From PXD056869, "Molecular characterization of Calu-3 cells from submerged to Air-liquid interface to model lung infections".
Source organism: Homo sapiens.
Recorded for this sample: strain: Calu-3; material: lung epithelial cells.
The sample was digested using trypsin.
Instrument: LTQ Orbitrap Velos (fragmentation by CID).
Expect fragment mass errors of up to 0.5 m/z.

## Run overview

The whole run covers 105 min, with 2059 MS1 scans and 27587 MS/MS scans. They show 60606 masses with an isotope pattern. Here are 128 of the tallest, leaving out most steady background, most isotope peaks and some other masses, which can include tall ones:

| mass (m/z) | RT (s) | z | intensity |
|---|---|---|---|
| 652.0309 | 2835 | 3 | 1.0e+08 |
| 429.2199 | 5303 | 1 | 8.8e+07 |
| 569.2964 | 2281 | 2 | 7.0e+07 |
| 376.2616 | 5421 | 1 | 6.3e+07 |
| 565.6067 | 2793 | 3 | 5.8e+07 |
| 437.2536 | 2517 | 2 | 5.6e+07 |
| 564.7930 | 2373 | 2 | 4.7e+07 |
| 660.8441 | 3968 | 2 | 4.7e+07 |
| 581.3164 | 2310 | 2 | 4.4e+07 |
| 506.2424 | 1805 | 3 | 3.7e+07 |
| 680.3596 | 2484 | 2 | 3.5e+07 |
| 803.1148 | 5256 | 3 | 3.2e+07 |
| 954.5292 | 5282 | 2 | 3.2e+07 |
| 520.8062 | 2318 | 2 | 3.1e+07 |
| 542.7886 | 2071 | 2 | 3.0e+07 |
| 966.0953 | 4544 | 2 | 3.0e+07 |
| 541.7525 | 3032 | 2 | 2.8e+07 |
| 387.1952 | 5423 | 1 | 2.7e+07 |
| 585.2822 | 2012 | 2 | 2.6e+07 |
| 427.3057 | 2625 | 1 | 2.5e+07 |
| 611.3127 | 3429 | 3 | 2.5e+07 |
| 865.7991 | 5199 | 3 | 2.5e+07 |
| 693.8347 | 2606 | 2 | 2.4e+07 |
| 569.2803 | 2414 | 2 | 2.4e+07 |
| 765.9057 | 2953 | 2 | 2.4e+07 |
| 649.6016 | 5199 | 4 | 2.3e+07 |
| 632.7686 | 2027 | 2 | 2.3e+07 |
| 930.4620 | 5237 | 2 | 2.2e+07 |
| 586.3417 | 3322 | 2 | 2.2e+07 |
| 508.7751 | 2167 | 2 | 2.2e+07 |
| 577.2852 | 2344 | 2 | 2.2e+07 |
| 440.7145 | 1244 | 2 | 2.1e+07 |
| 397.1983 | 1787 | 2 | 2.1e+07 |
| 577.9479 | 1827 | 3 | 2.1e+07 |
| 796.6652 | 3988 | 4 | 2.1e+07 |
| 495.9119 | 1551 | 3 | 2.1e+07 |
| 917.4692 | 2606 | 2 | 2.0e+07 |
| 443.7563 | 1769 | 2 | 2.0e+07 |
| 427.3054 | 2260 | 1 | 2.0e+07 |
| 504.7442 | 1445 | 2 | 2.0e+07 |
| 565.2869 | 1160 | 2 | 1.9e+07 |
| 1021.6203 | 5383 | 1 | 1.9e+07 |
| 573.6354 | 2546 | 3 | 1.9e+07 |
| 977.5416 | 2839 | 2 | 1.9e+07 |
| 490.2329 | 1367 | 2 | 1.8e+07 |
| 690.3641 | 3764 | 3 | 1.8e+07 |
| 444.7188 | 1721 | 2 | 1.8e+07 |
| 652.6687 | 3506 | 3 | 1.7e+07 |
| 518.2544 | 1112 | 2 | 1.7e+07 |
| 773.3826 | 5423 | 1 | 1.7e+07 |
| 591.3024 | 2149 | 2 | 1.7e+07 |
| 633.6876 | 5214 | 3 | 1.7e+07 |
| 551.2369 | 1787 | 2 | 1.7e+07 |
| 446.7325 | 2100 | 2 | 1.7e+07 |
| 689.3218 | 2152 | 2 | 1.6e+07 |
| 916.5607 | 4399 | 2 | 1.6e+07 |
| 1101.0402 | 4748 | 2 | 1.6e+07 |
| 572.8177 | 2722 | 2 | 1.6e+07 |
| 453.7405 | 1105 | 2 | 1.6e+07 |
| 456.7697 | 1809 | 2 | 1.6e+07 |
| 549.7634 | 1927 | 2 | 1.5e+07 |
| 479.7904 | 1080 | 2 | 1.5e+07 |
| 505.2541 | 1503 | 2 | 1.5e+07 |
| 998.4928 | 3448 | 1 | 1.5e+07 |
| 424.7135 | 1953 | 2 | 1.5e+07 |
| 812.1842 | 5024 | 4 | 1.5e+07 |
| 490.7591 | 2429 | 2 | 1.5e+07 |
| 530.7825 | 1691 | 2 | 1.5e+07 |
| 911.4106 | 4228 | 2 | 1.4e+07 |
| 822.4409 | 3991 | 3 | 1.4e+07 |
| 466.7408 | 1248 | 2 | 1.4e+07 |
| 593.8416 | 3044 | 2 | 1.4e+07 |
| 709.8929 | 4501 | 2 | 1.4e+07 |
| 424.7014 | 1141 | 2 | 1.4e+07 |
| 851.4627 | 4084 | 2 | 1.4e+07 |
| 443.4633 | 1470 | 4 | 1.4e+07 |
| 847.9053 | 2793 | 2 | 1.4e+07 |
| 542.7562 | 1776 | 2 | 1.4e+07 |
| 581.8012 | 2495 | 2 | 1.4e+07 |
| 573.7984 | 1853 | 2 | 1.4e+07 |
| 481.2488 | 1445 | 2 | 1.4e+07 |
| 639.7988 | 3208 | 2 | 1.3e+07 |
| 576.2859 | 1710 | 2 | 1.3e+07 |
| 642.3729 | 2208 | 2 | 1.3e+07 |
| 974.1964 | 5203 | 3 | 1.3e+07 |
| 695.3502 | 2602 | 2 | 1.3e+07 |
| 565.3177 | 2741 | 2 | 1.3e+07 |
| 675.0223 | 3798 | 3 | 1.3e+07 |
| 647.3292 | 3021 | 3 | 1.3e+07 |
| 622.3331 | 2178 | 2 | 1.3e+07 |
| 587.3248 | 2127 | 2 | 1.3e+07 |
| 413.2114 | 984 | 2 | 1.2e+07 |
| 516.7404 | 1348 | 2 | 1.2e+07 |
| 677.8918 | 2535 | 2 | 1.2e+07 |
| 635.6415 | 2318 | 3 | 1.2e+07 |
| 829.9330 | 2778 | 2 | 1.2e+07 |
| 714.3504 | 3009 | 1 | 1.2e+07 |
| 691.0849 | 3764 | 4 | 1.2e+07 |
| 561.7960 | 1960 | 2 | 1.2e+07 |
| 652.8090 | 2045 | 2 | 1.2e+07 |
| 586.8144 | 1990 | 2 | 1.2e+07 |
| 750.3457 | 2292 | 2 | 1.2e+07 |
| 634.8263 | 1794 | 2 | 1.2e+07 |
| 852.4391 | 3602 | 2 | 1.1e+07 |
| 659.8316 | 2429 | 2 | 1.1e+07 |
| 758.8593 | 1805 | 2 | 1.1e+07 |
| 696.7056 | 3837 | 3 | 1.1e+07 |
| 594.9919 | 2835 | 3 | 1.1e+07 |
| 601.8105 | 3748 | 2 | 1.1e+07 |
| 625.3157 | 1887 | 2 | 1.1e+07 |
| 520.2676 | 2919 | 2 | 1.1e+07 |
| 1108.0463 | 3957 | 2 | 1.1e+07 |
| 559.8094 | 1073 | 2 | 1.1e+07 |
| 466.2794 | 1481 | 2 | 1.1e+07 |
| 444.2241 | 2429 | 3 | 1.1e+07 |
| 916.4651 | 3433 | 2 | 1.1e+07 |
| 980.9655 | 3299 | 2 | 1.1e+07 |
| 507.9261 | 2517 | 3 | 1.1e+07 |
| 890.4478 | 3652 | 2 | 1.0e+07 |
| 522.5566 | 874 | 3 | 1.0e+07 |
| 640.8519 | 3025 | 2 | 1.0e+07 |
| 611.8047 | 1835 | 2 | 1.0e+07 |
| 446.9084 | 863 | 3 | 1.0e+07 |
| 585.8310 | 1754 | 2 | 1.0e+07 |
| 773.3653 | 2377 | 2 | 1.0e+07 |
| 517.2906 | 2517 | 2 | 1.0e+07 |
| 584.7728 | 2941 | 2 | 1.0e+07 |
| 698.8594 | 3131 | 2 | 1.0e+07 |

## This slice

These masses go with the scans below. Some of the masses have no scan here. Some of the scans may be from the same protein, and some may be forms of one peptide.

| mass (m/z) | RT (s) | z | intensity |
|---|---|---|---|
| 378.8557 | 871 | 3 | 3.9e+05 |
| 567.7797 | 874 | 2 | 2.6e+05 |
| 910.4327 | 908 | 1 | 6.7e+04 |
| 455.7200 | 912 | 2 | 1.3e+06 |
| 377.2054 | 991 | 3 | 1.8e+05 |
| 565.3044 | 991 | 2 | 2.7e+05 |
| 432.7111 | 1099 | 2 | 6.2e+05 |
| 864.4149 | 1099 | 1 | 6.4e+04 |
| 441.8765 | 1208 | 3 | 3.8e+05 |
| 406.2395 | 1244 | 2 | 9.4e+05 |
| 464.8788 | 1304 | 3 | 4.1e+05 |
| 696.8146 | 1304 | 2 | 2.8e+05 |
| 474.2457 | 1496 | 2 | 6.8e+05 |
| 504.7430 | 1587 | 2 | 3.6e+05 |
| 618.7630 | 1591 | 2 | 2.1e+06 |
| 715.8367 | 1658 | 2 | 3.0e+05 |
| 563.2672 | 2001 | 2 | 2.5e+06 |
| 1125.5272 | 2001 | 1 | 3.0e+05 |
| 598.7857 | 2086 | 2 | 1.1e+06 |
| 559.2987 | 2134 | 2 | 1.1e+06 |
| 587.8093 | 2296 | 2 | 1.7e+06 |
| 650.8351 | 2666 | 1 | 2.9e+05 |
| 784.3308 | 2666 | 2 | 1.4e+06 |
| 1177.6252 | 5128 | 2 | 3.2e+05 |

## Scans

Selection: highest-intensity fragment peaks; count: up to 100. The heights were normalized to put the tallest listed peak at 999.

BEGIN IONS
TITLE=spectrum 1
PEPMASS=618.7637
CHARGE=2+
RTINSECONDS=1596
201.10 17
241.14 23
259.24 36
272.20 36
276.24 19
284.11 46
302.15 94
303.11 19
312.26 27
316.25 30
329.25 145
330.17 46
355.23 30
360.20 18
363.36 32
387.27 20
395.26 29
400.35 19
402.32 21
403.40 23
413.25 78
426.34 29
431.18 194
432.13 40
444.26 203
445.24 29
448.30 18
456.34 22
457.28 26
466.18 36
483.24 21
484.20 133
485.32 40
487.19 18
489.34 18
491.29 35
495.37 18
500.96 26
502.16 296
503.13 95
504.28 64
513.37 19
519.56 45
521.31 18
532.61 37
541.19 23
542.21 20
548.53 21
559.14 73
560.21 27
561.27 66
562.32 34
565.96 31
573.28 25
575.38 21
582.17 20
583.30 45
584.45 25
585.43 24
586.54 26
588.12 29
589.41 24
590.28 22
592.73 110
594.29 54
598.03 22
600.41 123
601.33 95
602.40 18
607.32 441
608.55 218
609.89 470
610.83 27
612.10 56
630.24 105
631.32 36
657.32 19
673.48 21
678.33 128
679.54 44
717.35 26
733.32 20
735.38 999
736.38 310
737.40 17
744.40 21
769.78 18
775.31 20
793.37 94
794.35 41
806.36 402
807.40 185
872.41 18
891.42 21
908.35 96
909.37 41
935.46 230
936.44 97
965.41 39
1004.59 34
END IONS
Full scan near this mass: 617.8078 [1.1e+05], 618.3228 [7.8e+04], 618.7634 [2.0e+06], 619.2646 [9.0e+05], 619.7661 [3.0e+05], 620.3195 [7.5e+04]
Putative IDs:
- DGEEAGAYDGPR (firm)
Matched peaks: 272.20: y2, 284.11: b3-H2O, 302.15: b3, 329.25: y3, 413.25: b4-H2O, 431.18: b4, 432.13: b4 M+1, 444.26: y4, 445.24: y4 M+1, 484.20: b5-H2O, 485.32: b5-H2O M+1, 502.16: b5, 503.13: b5 M+1, 541.19: b6-H2O, 559.14: b6, 560.21: b6 M+1, 607.32: y5, 609.89: prec-H2O 2+, 630.24: b7, 631.32: b7 M+1, 678.33: y6, 717.35: y7-H2O, 735.38: y7, 736.38: y7 M+1, 775.31: b8-H2O, 793.37: b8, 794.35: b8 M+1, 806.36: y8, 807.40: y8 M+1, 908.35: b9, 909.37: b9 M+1, 935.46: y9, 936.44: y9 M+1, 965.41: b10

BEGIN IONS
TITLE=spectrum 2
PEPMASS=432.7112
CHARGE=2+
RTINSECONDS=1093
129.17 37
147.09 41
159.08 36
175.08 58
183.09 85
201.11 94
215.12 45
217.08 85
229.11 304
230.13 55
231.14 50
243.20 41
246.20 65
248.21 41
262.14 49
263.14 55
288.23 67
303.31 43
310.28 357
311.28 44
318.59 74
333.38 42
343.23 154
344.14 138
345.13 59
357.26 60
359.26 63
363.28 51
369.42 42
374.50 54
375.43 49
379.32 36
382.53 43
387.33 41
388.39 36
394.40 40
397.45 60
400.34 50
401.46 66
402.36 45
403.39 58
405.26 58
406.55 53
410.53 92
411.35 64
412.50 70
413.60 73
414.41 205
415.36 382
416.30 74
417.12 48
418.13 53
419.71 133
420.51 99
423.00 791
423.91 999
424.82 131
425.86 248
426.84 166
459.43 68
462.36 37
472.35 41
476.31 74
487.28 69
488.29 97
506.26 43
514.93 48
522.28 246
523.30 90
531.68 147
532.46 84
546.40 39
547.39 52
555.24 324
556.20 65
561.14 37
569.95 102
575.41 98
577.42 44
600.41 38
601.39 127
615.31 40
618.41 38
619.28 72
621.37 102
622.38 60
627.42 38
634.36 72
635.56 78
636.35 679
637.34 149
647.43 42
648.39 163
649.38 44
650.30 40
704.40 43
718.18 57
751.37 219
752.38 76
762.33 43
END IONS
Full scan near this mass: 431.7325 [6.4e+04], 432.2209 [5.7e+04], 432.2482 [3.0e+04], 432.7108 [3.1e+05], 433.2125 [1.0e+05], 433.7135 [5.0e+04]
Putative IDs:
- IDNPDYK (firm)
Matched peaks: 129.17: y1-H2O, 147.09: y1, 201.11: a2, 229.11: b2, 310.28: y2, 343.23: b3, 423.91: prec-H2O 2+, 522.28: y4, 523.30: y4 M+1, 555.24: b5, 556.20: b5 M+1, 619.28: y5-NH3, 636.35: y5, 637.34: y5 M+1, 751.37: y6, 752.38: y6 M+1

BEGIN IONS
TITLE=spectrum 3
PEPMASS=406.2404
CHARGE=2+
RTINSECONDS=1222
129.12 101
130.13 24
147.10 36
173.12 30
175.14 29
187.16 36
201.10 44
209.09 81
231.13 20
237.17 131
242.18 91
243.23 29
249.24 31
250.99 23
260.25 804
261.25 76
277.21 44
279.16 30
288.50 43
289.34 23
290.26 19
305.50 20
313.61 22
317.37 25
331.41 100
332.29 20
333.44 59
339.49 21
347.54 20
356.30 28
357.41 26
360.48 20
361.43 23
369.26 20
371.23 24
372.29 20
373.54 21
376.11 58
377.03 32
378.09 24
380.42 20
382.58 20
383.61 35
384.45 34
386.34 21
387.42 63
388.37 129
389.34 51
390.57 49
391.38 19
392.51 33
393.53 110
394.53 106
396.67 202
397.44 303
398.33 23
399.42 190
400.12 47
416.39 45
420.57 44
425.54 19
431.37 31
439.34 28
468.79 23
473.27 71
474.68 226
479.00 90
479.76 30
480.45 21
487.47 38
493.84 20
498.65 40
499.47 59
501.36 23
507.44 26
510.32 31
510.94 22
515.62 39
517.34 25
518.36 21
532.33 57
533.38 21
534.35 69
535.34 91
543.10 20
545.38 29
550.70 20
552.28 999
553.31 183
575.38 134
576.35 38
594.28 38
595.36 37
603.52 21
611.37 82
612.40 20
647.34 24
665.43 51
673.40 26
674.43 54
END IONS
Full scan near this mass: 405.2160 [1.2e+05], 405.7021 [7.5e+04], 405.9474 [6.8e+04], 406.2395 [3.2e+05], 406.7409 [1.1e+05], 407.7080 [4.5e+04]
Putative IDs:
- HVTVDLK (good)
Matched peaks: 129.12: y1-H2O, 147.10: y1, 209.09: a2, 237.17: b2, 242.18: y2-H2O, 260.25: y2, 397.44: prec-H2O 2+, 534.35: b5-H2O, 552.28: b5, 553.31: b5 M+1, 575.38: y5, 576.35: y5 M+1, 647.34: b6-H2O, 665.43: b6, 674.43: y6

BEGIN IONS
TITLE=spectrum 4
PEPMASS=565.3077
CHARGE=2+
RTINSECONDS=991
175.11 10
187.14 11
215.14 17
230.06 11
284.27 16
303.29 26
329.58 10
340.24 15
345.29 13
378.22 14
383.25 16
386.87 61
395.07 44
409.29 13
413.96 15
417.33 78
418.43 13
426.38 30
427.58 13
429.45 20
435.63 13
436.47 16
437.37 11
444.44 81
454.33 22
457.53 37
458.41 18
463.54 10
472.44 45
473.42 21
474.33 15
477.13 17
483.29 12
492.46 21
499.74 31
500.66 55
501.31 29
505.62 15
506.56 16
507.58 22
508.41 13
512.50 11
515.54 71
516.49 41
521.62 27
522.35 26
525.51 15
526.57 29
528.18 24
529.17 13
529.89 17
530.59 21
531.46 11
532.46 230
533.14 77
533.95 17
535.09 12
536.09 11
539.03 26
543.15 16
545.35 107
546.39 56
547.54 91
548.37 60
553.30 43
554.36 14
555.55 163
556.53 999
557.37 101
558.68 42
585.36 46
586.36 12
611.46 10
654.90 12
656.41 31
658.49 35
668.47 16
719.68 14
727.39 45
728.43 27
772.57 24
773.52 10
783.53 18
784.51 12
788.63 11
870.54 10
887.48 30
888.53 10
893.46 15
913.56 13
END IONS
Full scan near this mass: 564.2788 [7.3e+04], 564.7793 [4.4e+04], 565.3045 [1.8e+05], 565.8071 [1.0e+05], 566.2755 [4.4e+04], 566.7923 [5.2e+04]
Putative IDs:
- EIDNIKNQR (firm)
Matched peaks: 303.29: y2, 386.87: y6 2+, 417.33: y3, 418.43: y3 M+1, 444.44: y7 2+, 454.33: b4-H2O, 545.35: y4, 556.53: prec-H2O 2+, 585.36: b5, 586.36: b5 M+1, 658.49: y5, 772.57: y6, 773.52: y6 M+1, 887.48: y7, 888.53: y7 M+1

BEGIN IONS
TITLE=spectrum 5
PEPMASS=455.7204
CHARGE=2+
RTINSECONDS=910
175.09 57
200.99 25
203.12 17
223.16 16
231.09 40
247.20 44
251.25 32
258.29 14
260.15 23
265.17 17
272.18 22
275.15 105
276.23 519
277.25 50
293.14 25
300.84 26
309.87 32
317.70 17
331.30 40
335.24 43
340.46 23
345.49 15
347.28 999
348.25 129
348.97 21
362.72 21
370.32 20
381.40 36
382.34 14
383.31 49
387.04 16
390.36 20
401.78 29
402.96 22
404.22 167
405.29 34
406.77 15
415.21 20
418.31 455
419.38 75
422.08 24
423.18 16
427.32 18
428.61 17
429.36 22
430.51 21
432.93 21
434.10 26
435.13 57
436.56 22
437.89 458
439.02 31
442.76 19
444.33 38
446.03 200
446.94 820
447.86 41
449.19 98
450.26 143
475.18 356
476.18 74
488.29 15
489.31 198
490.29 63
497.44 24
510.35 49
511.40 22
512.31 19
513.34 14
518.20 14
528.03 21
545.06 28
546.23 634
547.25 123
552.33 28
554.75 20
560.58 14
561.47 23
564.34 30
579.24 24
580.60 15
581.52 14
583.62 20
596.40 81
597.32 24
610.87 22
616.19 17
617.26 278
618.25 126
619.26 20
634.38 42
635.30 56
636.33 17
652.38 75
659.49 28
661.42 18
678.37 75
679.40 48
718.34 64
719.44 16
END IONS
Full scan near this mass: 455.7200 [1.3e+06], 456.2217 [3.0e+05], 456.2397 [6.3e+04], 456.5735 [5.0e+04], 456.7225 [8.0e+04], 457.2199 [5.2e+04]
Putative IDs:
- EYEAAATR (firm)
Matched peaks: 175.09: y1, 275.15: b2-H2O, 276.23: y2, 293.14: b2, 347.28: y3, 404.22: b3-H2O, 405.29: b3-H2O M+1, 418.31: y4, 419.38: y4 M+1, 446.94: prec-H2O 2+, 475.18: b4-H2O, 476.18: b4-H2O M+1, 489.31: y5, 490.29: y5 M+1, 546.23: b5-H2O, 547.25: b5-H2O M+1, 564.34: b5, 617.26: b6-H2O, 618.25: b6-H2O M+1, 635.30: b6, 636.33: b6 M+1, 718.34: b7-H2O, 719.44: b7-H2O M+1

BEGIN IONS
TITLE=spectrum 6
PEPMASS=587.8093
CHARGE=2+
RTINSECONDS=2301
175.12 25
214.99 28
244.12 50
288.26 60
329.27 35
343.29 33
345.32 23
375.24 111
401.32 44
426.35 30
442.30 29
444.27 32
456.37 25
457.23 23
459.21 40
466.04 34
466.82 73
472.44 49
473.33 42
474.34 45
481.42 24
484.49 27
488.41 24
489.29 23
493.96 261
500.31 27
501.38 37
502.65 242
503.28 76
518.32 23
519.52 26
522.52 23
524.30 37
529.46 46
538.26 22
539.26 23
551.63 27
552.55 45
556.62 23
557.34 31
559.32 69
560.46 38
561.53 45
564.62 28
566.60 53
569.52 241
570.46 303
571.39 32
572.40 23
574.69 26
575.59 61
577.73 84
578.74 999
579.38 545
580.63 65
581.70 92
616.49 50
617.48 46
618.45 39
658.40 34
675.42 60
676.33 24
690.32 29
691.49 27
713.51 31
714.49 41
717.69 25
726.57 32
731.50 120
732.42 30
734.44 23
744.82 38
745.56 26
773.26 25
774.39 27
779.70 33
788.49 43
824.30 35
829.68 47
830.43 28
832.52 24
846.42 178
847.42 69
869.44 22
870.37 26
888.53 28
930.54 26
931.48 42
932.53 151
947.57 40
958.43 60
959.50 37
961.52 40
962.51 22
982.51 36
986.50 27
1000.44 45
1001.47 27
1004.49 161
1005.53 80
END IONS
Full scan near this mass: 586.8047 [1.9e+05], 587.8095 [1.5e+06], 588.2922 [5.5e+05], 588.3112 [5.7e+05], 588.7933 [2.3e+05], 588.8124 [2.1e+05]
Putative IDs:
- GLGTDDNTLIR (firm)
Matched peaks: 175.12: y1, 288.26: y2, 329.27: b4, 401.32: y3, 426.35: b5-H2O, 444.27: b5, 493.96: y9-H2O 2+, 502.65: y9 2+ or y4, 559.32: b6, 578.74: prec-H2O 2+, 616.49: y5, 713.51: y6-H2O, 714.49: y6-NH3, 731.50: y6, 732.42: y6 M+1, 774.39: b8, 846.42: y7, 847.42: y7 M+1, 869.44: b9-H2O, 930.54: y8-NH3, 947.57: y8, 982.51: b10-H2O, 1004.49: y9, 1005.53: y9 M+1

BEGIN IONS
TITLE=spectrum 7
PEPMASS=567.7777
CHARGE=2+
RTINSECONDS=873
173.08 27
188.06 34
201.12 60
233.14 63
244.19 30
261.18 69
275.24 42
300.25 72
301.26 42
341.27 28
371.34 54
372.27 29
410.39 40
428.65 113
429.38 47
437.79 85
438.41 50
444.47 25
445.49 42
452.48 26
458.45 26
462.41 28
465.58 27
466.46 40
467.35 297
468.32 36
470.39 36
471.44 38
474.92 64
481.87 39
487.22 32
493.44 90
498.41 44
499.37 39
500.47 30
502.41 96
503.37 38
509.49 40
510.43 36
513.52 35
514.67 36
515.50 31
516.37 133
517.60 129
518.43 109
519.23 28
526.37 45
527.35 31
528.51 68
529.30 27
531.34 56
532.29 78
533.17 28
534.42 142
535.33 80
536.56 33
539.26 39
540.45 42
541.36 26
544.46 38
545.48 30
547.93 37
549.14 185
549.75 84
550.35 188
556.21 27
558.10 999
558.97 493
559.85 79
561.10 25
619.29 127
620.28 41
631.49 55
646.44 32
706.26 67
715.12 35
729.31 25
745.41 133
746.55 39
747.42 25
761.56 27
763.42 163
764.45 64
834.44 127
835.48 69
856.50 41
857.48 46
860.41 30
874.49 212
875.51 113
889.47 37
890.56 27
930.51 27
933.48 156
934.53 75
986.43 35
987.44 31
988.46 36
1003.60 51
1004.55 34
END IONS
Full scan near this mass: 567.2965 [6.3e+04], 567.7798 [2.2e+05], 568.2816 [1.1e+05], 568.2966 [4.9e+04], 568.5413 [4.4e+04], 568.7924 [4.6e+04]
Putative IDs:
- MEENDQLKK (firm)
Matched peaks: 233.14: a2, 261.18: b2, 275.24: y2, 437.79: y7 2+, 487.22: b4-NH3, 493.44: y8-H2O 2+, 502.41: y8 2+, 516.37: y4, 619.29: b5, 620.28: b5 M+1, 631.49: y5, 729.31: b6-H2O, 745.41: y6, 746.55: y6 M+1, 856.50: y7-H2O, 860.41: b7, 874.49: y7, 875.51: y7 M+1, 988.46: b8, 1003.60: y8, 1004.55: y8 M+1

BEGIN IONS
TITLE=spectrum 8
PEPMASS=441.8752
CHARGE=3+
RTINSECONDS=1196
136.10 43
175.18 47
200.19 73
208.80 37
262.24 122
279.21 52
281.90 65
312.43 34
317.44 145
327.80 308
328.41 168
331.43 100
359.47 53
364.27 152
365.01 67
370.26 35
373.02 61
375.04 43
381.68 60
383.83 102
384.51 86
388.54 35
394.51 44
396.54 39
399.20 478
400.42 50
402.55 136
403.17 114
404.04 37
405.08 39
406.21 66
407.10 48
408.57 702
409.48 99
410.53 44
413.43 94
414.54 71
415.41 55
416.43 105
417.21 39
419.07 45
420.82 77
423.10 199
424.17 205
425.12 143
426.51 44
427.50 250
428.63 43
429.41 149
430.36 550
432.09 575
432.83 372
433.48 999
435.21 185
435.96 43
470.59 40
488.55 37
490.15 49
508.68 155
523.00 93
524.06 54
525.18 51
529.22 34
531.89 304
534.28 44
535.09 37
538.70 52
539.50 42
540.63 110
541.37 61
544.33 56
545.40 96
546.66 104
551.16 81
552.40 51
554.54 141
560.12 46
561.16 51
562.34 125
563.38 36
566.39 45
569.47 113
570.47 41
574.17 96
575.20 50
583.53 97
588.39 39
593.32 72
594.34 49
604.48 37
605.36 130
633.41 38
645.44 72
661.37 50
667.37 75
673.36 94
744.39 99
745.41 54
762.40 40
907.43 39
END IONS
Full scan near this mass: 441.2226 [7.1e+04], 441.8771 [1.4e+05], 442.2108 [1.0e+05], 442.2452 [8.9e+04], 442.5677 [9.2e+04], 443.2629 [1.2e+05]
Putative IDs:
- EFREEAYHSR (firm)
Matched peaks: 136.10: Y immonium, 175.18: y1, 262.24: y2, 317.44: y5 2+, 399.20: y3, 433.48: b3, 523.00: b8-H2O 2+, 531.89: b8 2+, 545.40: y4-NH3 or b4-NH3, 562.34: y4 or b4, 633.41: y5, 673.36: b5-H2O, 744.39: b6-H2O or y6-H2O

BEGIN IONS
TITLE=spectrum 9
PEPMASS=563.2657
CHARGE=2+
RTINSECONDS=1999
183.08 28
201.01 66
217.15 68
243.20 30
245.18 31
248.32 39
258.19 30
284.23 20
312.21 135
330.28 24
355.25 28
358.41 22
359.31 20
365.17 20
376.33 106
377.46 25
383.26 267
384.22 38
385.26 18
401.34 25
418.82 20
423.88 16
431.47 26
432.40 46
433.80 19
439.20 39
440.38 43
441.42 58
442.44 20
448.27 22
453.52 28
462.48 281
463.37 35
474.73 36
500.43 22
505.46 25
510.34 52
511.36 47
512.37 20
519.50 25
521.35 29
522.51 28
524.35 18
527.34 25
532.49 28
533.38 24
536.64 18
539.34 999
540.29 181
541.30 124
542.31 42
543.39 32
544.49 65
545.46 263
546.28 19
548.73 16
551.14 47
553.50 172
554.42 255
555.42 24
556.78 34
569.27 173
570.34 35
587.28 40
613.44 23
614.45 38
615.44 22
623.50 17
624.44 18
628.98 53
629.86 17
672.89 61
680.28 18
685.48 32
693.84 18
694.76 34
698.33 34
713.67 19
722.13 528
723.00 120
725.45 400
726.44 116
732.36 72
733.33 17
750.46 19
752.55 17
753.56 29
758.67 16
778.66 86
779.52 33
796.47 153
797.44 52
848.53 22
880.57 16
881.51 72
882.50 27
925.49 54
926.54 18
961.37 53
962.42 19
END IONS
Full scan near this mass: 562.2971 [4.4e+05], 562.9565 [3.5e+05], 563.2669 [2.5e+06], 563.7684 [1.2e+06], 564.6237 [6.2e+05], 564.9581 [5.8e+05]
Putative IDs:
- EAEAWYQTK (firm)
Matched peaks: 183.08: b2-H2O, 248.32: y2, 312.21: b3-H2O, 330.28: b3, 376.33: y3, 377.46: y3 M+1, 383.26: b4-H2O, 384.22: b4-H2O M+1, 401.34: b4, 521.35: y4-H2O, 539.34: y4, 540.29: y4 M+1, 554.42: prec-H2O 2+, 569.27: b5-H2O, 570.34: b5-H2O M+1, 587.28: b5, 725.45: y5, 726.44: y5 M+1, 732.36: b6-H2O, 733.33: b6-H2O M+1, 796.47: y6, 797.44: y6 M+1, 925.49: y7, 926.54: y7 M+1, 961.37: b8-H2O

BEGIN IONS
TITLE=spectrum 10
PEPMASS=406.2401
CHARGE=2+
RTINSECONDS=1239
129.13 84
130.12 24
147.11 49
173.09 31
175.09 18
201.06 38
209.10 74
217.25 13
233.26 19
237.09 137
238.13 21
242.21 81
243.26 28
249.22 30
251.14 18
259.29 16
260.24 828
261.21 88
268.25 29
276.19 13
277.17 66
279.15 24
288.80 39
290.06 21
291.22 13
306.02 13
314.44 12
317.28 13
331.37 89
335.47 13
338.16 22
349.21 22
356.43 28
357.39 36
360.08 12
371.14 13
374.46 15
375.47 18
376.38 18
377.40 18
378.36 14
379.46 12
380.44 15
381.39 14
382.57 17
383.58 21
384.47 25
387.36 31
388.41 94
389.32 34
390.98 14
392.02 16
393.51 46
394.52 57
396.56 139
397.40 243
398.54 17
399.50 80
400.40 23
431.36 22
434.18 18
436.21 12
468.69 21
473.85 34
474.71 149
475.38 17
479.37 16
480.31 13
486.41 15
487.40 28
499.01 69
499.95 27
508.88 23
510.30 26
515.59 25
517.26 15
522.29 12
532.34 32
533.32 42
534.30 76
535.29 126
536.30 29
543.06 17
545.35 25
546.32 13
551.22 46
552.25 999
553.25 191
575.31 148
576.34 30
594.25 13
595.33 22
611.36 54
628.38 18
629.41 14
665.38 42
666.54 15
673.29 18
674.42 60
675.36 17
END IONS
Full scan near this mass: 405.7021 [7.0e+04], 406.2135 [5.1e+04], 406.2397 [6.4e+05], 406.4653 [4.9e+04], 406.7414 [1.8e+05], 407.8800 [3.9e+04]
The same precursor as scan 3 and at about the same time. Shared peaks include scan 3's b2, b5, b6, y1, y2, y5 and y6.
Putative IDs:
- HVTVDLK (firm)
Matched peaks: 129.13: y1-H2O, 147.11: y1, 209.10: a2, 237.09: b2, 242.21: y2-H2O, 260.24: y2, 338.16: b3, 397.40: prec-H2O 2+, 534.30: b5-H2O, 552.25: b5, 553.25: b5 M+1, 575.31: y5, 576.34: y5 M+1, 665.38: b6, 666.54: b6 M+1, 674.42: y6, 675.36: y6 M+1

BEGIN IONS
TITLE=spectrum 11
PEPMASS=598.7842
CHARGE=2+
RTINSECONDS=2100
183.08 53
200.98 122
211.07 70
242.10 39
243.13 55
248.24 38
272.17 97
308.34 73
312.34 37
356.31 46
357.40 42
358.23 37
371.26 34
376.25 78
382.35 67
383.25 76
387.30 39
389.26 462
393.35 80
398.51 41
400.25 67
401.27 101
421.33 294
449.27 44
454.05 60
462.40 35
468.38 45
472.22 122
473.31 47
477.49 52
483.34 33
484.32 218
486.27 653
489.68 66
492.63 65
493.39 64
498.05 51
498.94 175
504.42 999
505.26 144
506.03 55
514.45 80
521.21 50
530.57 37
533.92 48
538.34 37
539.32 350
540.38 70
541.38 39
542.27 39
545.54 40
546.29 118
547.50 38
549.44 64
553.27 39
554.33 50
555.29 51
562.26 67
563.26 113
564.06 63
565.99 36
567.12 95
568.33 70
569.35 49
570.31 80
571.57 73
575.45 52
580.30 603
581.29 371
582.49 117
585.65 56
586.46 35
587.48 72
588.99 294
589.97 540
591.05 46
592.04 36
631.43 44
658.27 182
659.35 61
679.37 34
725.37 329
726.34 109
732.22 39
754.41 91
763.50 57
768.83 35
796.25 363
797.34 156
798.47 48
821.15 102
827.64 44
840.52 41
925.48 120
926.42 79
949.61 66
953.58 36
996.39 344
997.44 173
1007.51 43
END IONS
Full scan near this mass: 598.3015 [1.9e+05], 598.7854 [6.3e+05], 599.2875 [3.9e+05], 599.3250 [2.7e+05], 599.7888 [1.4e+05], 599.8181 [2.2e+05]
Against scan 9, this peptide measures about 71.04 Da heavier. Recurring here: scan 9's y2, y3, y4, y5, y6 and y7. Moved by the same mass: that scan's b3 to 401.27 (b4 here), b4 to 472.22 (b5 here), b5 to 658.27 (b6 here).
Putative IDs:
- AEAEAWYQTK (firm)
Matched peaks: 183.08: b2-H2O, 200.98: b2, 248.24: y2, 272.17: b3, 376.25: y3, 383.25: b4-H2O, 401.27: b4, 472.22: b5, 473.31: b5 M+1, 498.94: y8 2+, 539.32: y4, 540.38: y4 M+1, 563.26: y9 2+, 589.97: prec-H2O 2+, 658.27: b6, 659.35: b6 M+1, 725.37: y5, 726.34: y5 M+1, 796.25: y6, 797.34: y6 M+1, 925.48: y7, 926.42: y7 M+1, 996.39: y8, 997.44: y8 M+1

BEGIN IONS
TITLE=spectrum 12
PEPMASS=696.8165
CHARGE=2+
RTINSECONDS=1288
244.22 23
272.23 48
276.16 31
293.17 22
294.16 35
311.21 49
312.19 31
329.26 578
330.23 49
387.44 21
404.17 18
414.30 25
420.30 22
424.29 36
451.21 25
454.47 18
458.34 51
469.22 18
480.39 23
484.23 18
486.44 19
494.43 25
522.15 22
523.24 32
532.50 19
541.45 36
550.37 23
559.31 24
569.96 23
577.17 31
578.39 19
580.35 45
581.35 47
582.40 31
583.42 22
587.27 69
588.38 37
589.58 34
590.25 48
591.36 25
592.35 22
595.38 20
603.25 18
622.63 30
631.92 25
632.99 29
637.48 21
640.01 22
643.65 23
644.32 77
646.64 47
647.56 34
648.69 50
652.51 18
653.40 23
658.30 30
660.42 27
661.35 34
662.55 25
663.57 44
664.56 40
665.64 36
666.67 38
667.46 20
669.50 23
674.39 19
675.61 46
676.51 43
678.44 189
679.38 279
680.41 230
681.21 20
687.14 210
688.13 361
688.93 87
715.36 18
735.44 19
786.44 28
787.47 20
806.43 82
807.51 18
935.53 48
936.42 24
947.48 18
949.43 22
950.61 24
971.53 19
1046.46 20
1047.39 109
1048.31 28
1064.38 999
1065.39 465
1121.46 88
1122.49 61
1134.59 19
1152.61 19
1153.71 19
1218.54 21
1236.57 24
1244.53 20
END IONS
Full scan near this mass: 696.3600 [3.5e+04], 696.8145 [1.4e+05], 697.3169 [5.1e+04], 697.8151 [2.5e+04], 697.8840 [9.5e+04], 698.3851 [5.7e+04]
Against scan 1, the neutral mass is about 156.11 Da heavier. The peaks in common include scan 1's y6, y8 and y9. Shifted by that mass: scan 1's b3 to 458.34 (b4 here), b4 to 587.27 (b5 here), b5 to 658.30 (b6 here), b6 to 715.36 (b7 here), b7 to 786.44 (b8 here).
Putative IDs:
- RDGEEAGAYDGPR (firm)
Matched peaks: 244.22: a2, 329.26: y3 or b3, 458.34: b4, 559.31: a5, 587.27: b5, 658.30: b6, 660.42: y6-H2O, 661.35: y6-NH3, 678.44: y6, 688.13: prec-H2O 2+, 715.36: b7, 786.44: b8, 806.43: y8, 807.51: y8 M+1, 935.53: y9, 936.42: y9 M+1, 949.43: b9, 1047.39: b10-NH3, 1048.31: b10-NH3 M+1, 1064.38: y10 or b10, 1121.46: b11 or y11, 1236.57: y12

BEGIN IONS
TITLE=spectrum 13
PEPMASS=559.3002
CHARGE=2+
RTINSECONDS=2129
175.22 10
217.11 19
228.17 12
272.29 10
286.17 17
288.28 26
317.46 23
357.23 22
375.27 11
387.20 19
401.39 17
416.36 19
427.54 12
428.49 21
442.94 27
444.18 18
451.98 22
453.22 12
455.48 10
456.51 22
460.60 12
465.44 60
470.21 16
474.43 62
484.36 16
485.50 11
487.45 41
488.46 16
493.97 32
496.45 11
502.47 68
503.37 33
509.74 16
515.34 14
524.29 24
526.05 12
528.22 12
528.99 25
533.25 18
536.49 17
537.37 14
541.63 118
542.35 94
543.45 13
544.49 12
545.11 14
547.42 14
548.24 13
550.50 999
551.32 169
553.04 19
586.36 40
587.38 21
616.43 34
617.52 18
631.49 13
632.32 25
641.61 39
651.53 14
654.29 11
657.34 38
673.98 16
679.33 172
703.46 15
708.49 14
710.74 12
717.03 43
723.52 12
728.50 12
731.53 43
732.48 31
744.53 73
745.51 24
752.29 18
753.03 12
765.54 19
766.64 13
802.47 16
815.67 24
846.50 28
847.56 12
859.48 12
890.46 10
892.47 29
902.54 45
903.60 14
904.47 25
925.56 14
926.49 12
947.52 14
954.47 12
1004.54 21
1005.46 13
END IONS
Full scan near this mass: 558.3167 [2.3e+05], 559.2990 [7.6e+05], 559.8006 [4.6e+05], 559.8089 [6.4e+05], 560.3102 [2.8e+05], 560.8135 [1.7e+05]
Relative to scan 6, the neutral mass is about 57.02 Da lighter. The peaks in common include that scan's y2, y6, y7 and y9.
Putative IDs:
- LGTDDNTLIR (firm)
Matched peaks: 288.28: y2, 502.47: y4, 550.50: prec-H2O 2+, 731.53: y6, 846.50: y7, 847.56: y7 M+1, 1004.54: y9, 1005.46: y9 M+1

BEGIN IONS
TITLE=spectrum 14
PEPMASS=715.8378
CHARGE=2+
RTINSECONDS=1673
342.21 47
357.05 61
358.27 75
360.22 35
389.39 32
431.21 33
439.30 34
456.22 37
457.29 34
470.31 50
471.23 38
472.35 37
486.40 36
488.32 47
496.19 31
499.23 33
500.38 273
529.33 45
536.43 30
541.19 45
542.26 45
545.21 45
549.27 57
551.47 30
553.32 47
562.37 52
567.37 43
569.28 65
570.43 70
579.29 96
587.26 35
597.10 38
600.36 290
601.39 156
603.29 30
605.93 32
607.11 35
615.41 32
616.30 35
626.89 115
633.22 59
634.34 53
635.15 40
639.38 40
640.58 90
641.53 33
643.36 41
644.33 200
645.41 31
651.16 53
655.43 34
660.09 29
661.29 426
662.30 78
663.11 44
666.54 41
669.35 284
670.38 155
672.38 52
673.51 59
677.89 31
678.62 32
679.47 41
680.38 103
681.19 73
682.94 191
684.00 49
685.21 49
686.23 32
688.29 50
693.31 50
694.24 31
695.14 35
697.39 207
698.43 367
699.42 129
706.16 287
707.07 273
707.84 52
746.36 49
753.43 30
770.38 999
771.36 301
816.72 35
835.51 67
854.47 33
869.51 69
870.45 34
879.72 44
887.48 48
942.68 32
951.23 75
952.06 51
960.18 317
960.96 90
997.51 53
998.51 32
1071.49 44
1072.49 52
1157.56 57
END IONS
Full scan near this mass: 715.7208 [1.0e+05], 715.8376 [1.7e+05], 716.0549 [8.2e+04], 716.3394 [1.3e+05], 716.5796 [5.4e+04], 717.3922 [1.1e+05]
Putative IDs:
- C[Carbamidomethyl]LC[Carbamidomethyl]QVPQNAANR (firm)
Matched peaks: 360.22: y3, 431.21: y4, 579.29: y10 2+, 643.36: b5-H2O, 644.33: b5-NH3, 645.41: b5-NH3 M+1, 661.29: b5, 662.30: b5 M+1, 770.38: y7, 771.36: y7 M+1, 997.51: y9, 998.51: y9 M+1, 1071.49: b9, 1157.56: y10

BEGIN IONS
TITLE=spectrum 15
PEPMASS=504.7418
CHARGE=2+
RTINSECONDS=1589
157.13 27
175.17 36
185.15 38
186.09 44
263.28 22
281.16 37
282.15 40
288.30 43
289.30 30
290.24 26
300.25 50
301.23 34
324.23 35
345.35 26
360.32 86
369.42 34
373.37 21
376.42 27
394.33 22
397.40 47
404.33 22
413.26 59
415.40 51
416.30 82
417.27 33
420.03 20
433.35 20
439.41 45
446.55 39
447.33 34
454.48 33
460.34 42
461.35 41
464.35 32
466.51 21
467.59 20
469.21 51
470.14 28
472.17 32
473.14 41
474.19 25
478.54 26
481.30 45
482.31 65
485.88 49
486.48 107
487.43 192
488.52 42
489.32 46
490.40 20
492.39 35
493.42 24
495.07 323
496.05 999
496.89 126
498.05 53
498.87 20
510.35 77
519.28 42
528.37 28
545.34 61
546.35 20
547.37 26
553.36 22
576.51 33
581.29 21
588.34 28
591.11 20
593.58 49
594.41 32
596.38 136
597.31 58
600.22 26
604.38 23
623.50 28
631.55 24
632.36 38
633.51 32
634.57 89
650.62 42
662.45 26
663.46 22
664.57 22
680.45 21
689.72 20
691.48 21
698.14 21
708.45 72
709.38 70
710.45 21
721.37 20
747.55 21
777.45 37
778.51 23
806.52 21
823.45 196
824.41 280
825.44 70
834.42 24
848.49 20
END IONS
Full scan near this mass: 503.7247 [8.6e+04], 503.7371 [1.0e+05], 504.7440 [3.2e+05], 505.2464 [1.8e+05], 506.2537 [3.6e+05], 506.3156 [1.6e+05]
Putative IDs:
- GQDYEQLR (good)
- ALDLDSSC[Carbamidomethyl]K (speculative)
Matched peaks (first sequence): 157.13: y1-H2O, 175.17: y1, 186.09: b2, 288.30: y2, 416.30: y3, 496.05: prec-H2O 2+, 545.34: y4, 546.35: y4 M+1, 708.45: y5, 721.37: b6, 823.45: y6, 834.42: b7

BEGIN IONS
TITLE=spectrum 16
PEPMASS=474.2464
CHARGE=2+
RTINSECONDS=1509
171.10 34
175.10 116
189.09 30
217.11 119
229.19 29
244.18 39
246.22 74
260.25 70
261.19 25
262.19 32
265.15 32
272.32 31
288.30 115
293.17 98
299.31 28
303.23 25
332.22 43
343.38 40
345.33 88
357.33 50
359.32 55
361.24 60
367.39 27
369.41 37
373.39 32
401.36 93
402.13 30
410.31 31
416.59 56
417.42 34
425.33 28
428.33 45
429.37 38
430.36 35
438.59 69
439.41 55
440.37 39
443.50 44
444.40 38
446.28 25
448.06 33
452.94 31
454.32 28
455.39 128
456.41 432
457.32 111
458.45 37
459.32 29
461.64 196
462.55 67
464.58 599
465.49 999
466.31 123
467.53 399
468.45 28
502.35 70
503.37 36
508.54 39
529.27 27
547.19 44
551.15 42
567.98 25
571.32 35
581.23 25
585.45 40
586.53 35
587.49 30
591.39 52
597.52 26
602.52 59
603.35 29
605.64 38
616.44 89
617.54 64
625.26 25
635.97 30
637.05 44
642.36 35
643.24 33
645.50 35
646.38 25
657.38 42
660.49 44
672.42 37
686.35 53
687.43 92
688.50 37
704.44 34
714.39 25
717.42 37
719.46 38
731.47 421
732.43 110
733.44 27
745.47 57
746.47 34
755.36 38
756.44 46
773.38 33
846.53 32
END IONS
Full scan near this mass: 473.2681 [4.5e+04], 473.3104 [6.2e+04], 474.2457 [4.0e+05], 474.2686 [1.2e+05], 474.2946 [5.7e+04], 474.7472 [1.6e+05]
Relative to scan 13, this peptide measures about 170.11 Da lighter. The peaks in common include scan 13's y2, y4, y6 and y7.
Putative IDs:
- TDDNTLIR (firm)
Matched peaks: 175.10: y1, 189.09: a2, 217.11: b2, 288.30: y2, 332.22: b3, 401.36: y3, 446.28: b4, 465.49: prec-H2O 2+, 502.35: y4, 529.27: b5-H2O, 547.19: b5, 616.44: y5, 642.36: b6-H2O, 714.39: y6-NH3, 731.47: y6, 732.43: y6 M+1, 756.44: b7-NH3, 773.38: b7, 846.53: y7

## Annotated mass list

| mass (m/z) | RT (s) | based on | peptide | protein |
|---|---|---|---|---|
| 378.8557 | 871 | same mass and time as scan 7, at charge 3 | MEENDQLKK | BCAP31 |
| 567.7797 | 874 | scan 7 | MEENDQLKK | BCAP31 |
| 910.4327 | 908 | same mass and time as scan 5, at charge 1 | EYEAAATR | PDIA3 |
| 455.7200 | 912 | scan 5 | EYEAAATR | PDIA3 |
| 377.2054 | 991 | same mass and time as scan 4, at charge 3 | EIDNIKNQR | KRT7 (or a close relative) |
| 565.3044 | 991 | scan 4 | EIDNIKNQR | KRT7 (or a close relative) |
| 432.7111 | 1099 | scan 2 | IDNPDYK | CALR |
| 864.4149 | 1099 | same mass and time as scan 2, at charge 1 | IDNPDYK | CALR |
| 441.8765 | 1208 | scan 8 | EFREEAYHSR | HNRNPUL2 |
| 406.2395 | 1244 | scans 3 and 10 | HVTVDLK | GMDS |
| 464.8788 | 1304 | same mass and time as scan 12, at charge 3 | RDGEEAGAYDGPR | PDIA3 |
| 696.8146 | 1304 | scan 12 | RDGEEAGAYDGPR | PDIA3 |
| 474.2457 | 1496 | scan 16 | TDDNTLIR | ANXA4 |
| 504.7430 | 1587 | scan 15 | GQDYEQLR | CAPN1 |
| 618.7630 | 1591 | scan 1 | DGEEAGAYDGPR | PDIA3 |
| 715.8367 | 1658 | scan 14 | C[Carbamidomethyl]LC[Carbamidomethyl]QVPQNAANR | AARS1 |
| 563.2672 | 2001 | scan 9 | EAEAWYQTK | KRT7 (or a close relative) |
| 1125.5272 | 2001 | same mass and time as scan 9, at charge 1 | EAEAWYQTK | KRT7 (or a close relative) |
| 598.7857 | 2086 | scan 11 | AEAEAWYQTK | KRT7 (or a close relative) |
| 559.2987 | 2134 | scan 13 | LGTDDNTLIR | ANXA4 |
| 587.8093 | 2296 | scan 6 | GLGTDDNTLIR | ANXA4 |
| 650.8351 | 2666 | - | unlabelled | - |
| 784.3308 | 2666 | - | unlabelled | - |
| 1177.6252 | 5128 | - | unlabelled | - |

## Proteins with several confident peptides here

- Scans 1, 5 and 12: 3 peptides of Protein disulfide-isomerase A3 (PDIA3, P30101). These scans cover residues 66-73 and 107-119 of its 505 residues.
- Scans 4, 9 and 11: 3 peptides of Keratin, type II cytoskeletal 7 (KRT7, P08729). These scans cover residues 277-286 and 321-329 of its 469 residues. 2 of the peptides could also come from a close relative.
- Scans 6, 13 and 16: 3 peptides of Annexin A4 (ANXA4, P09525). These scans cover residues 260-270 of its 319 residues.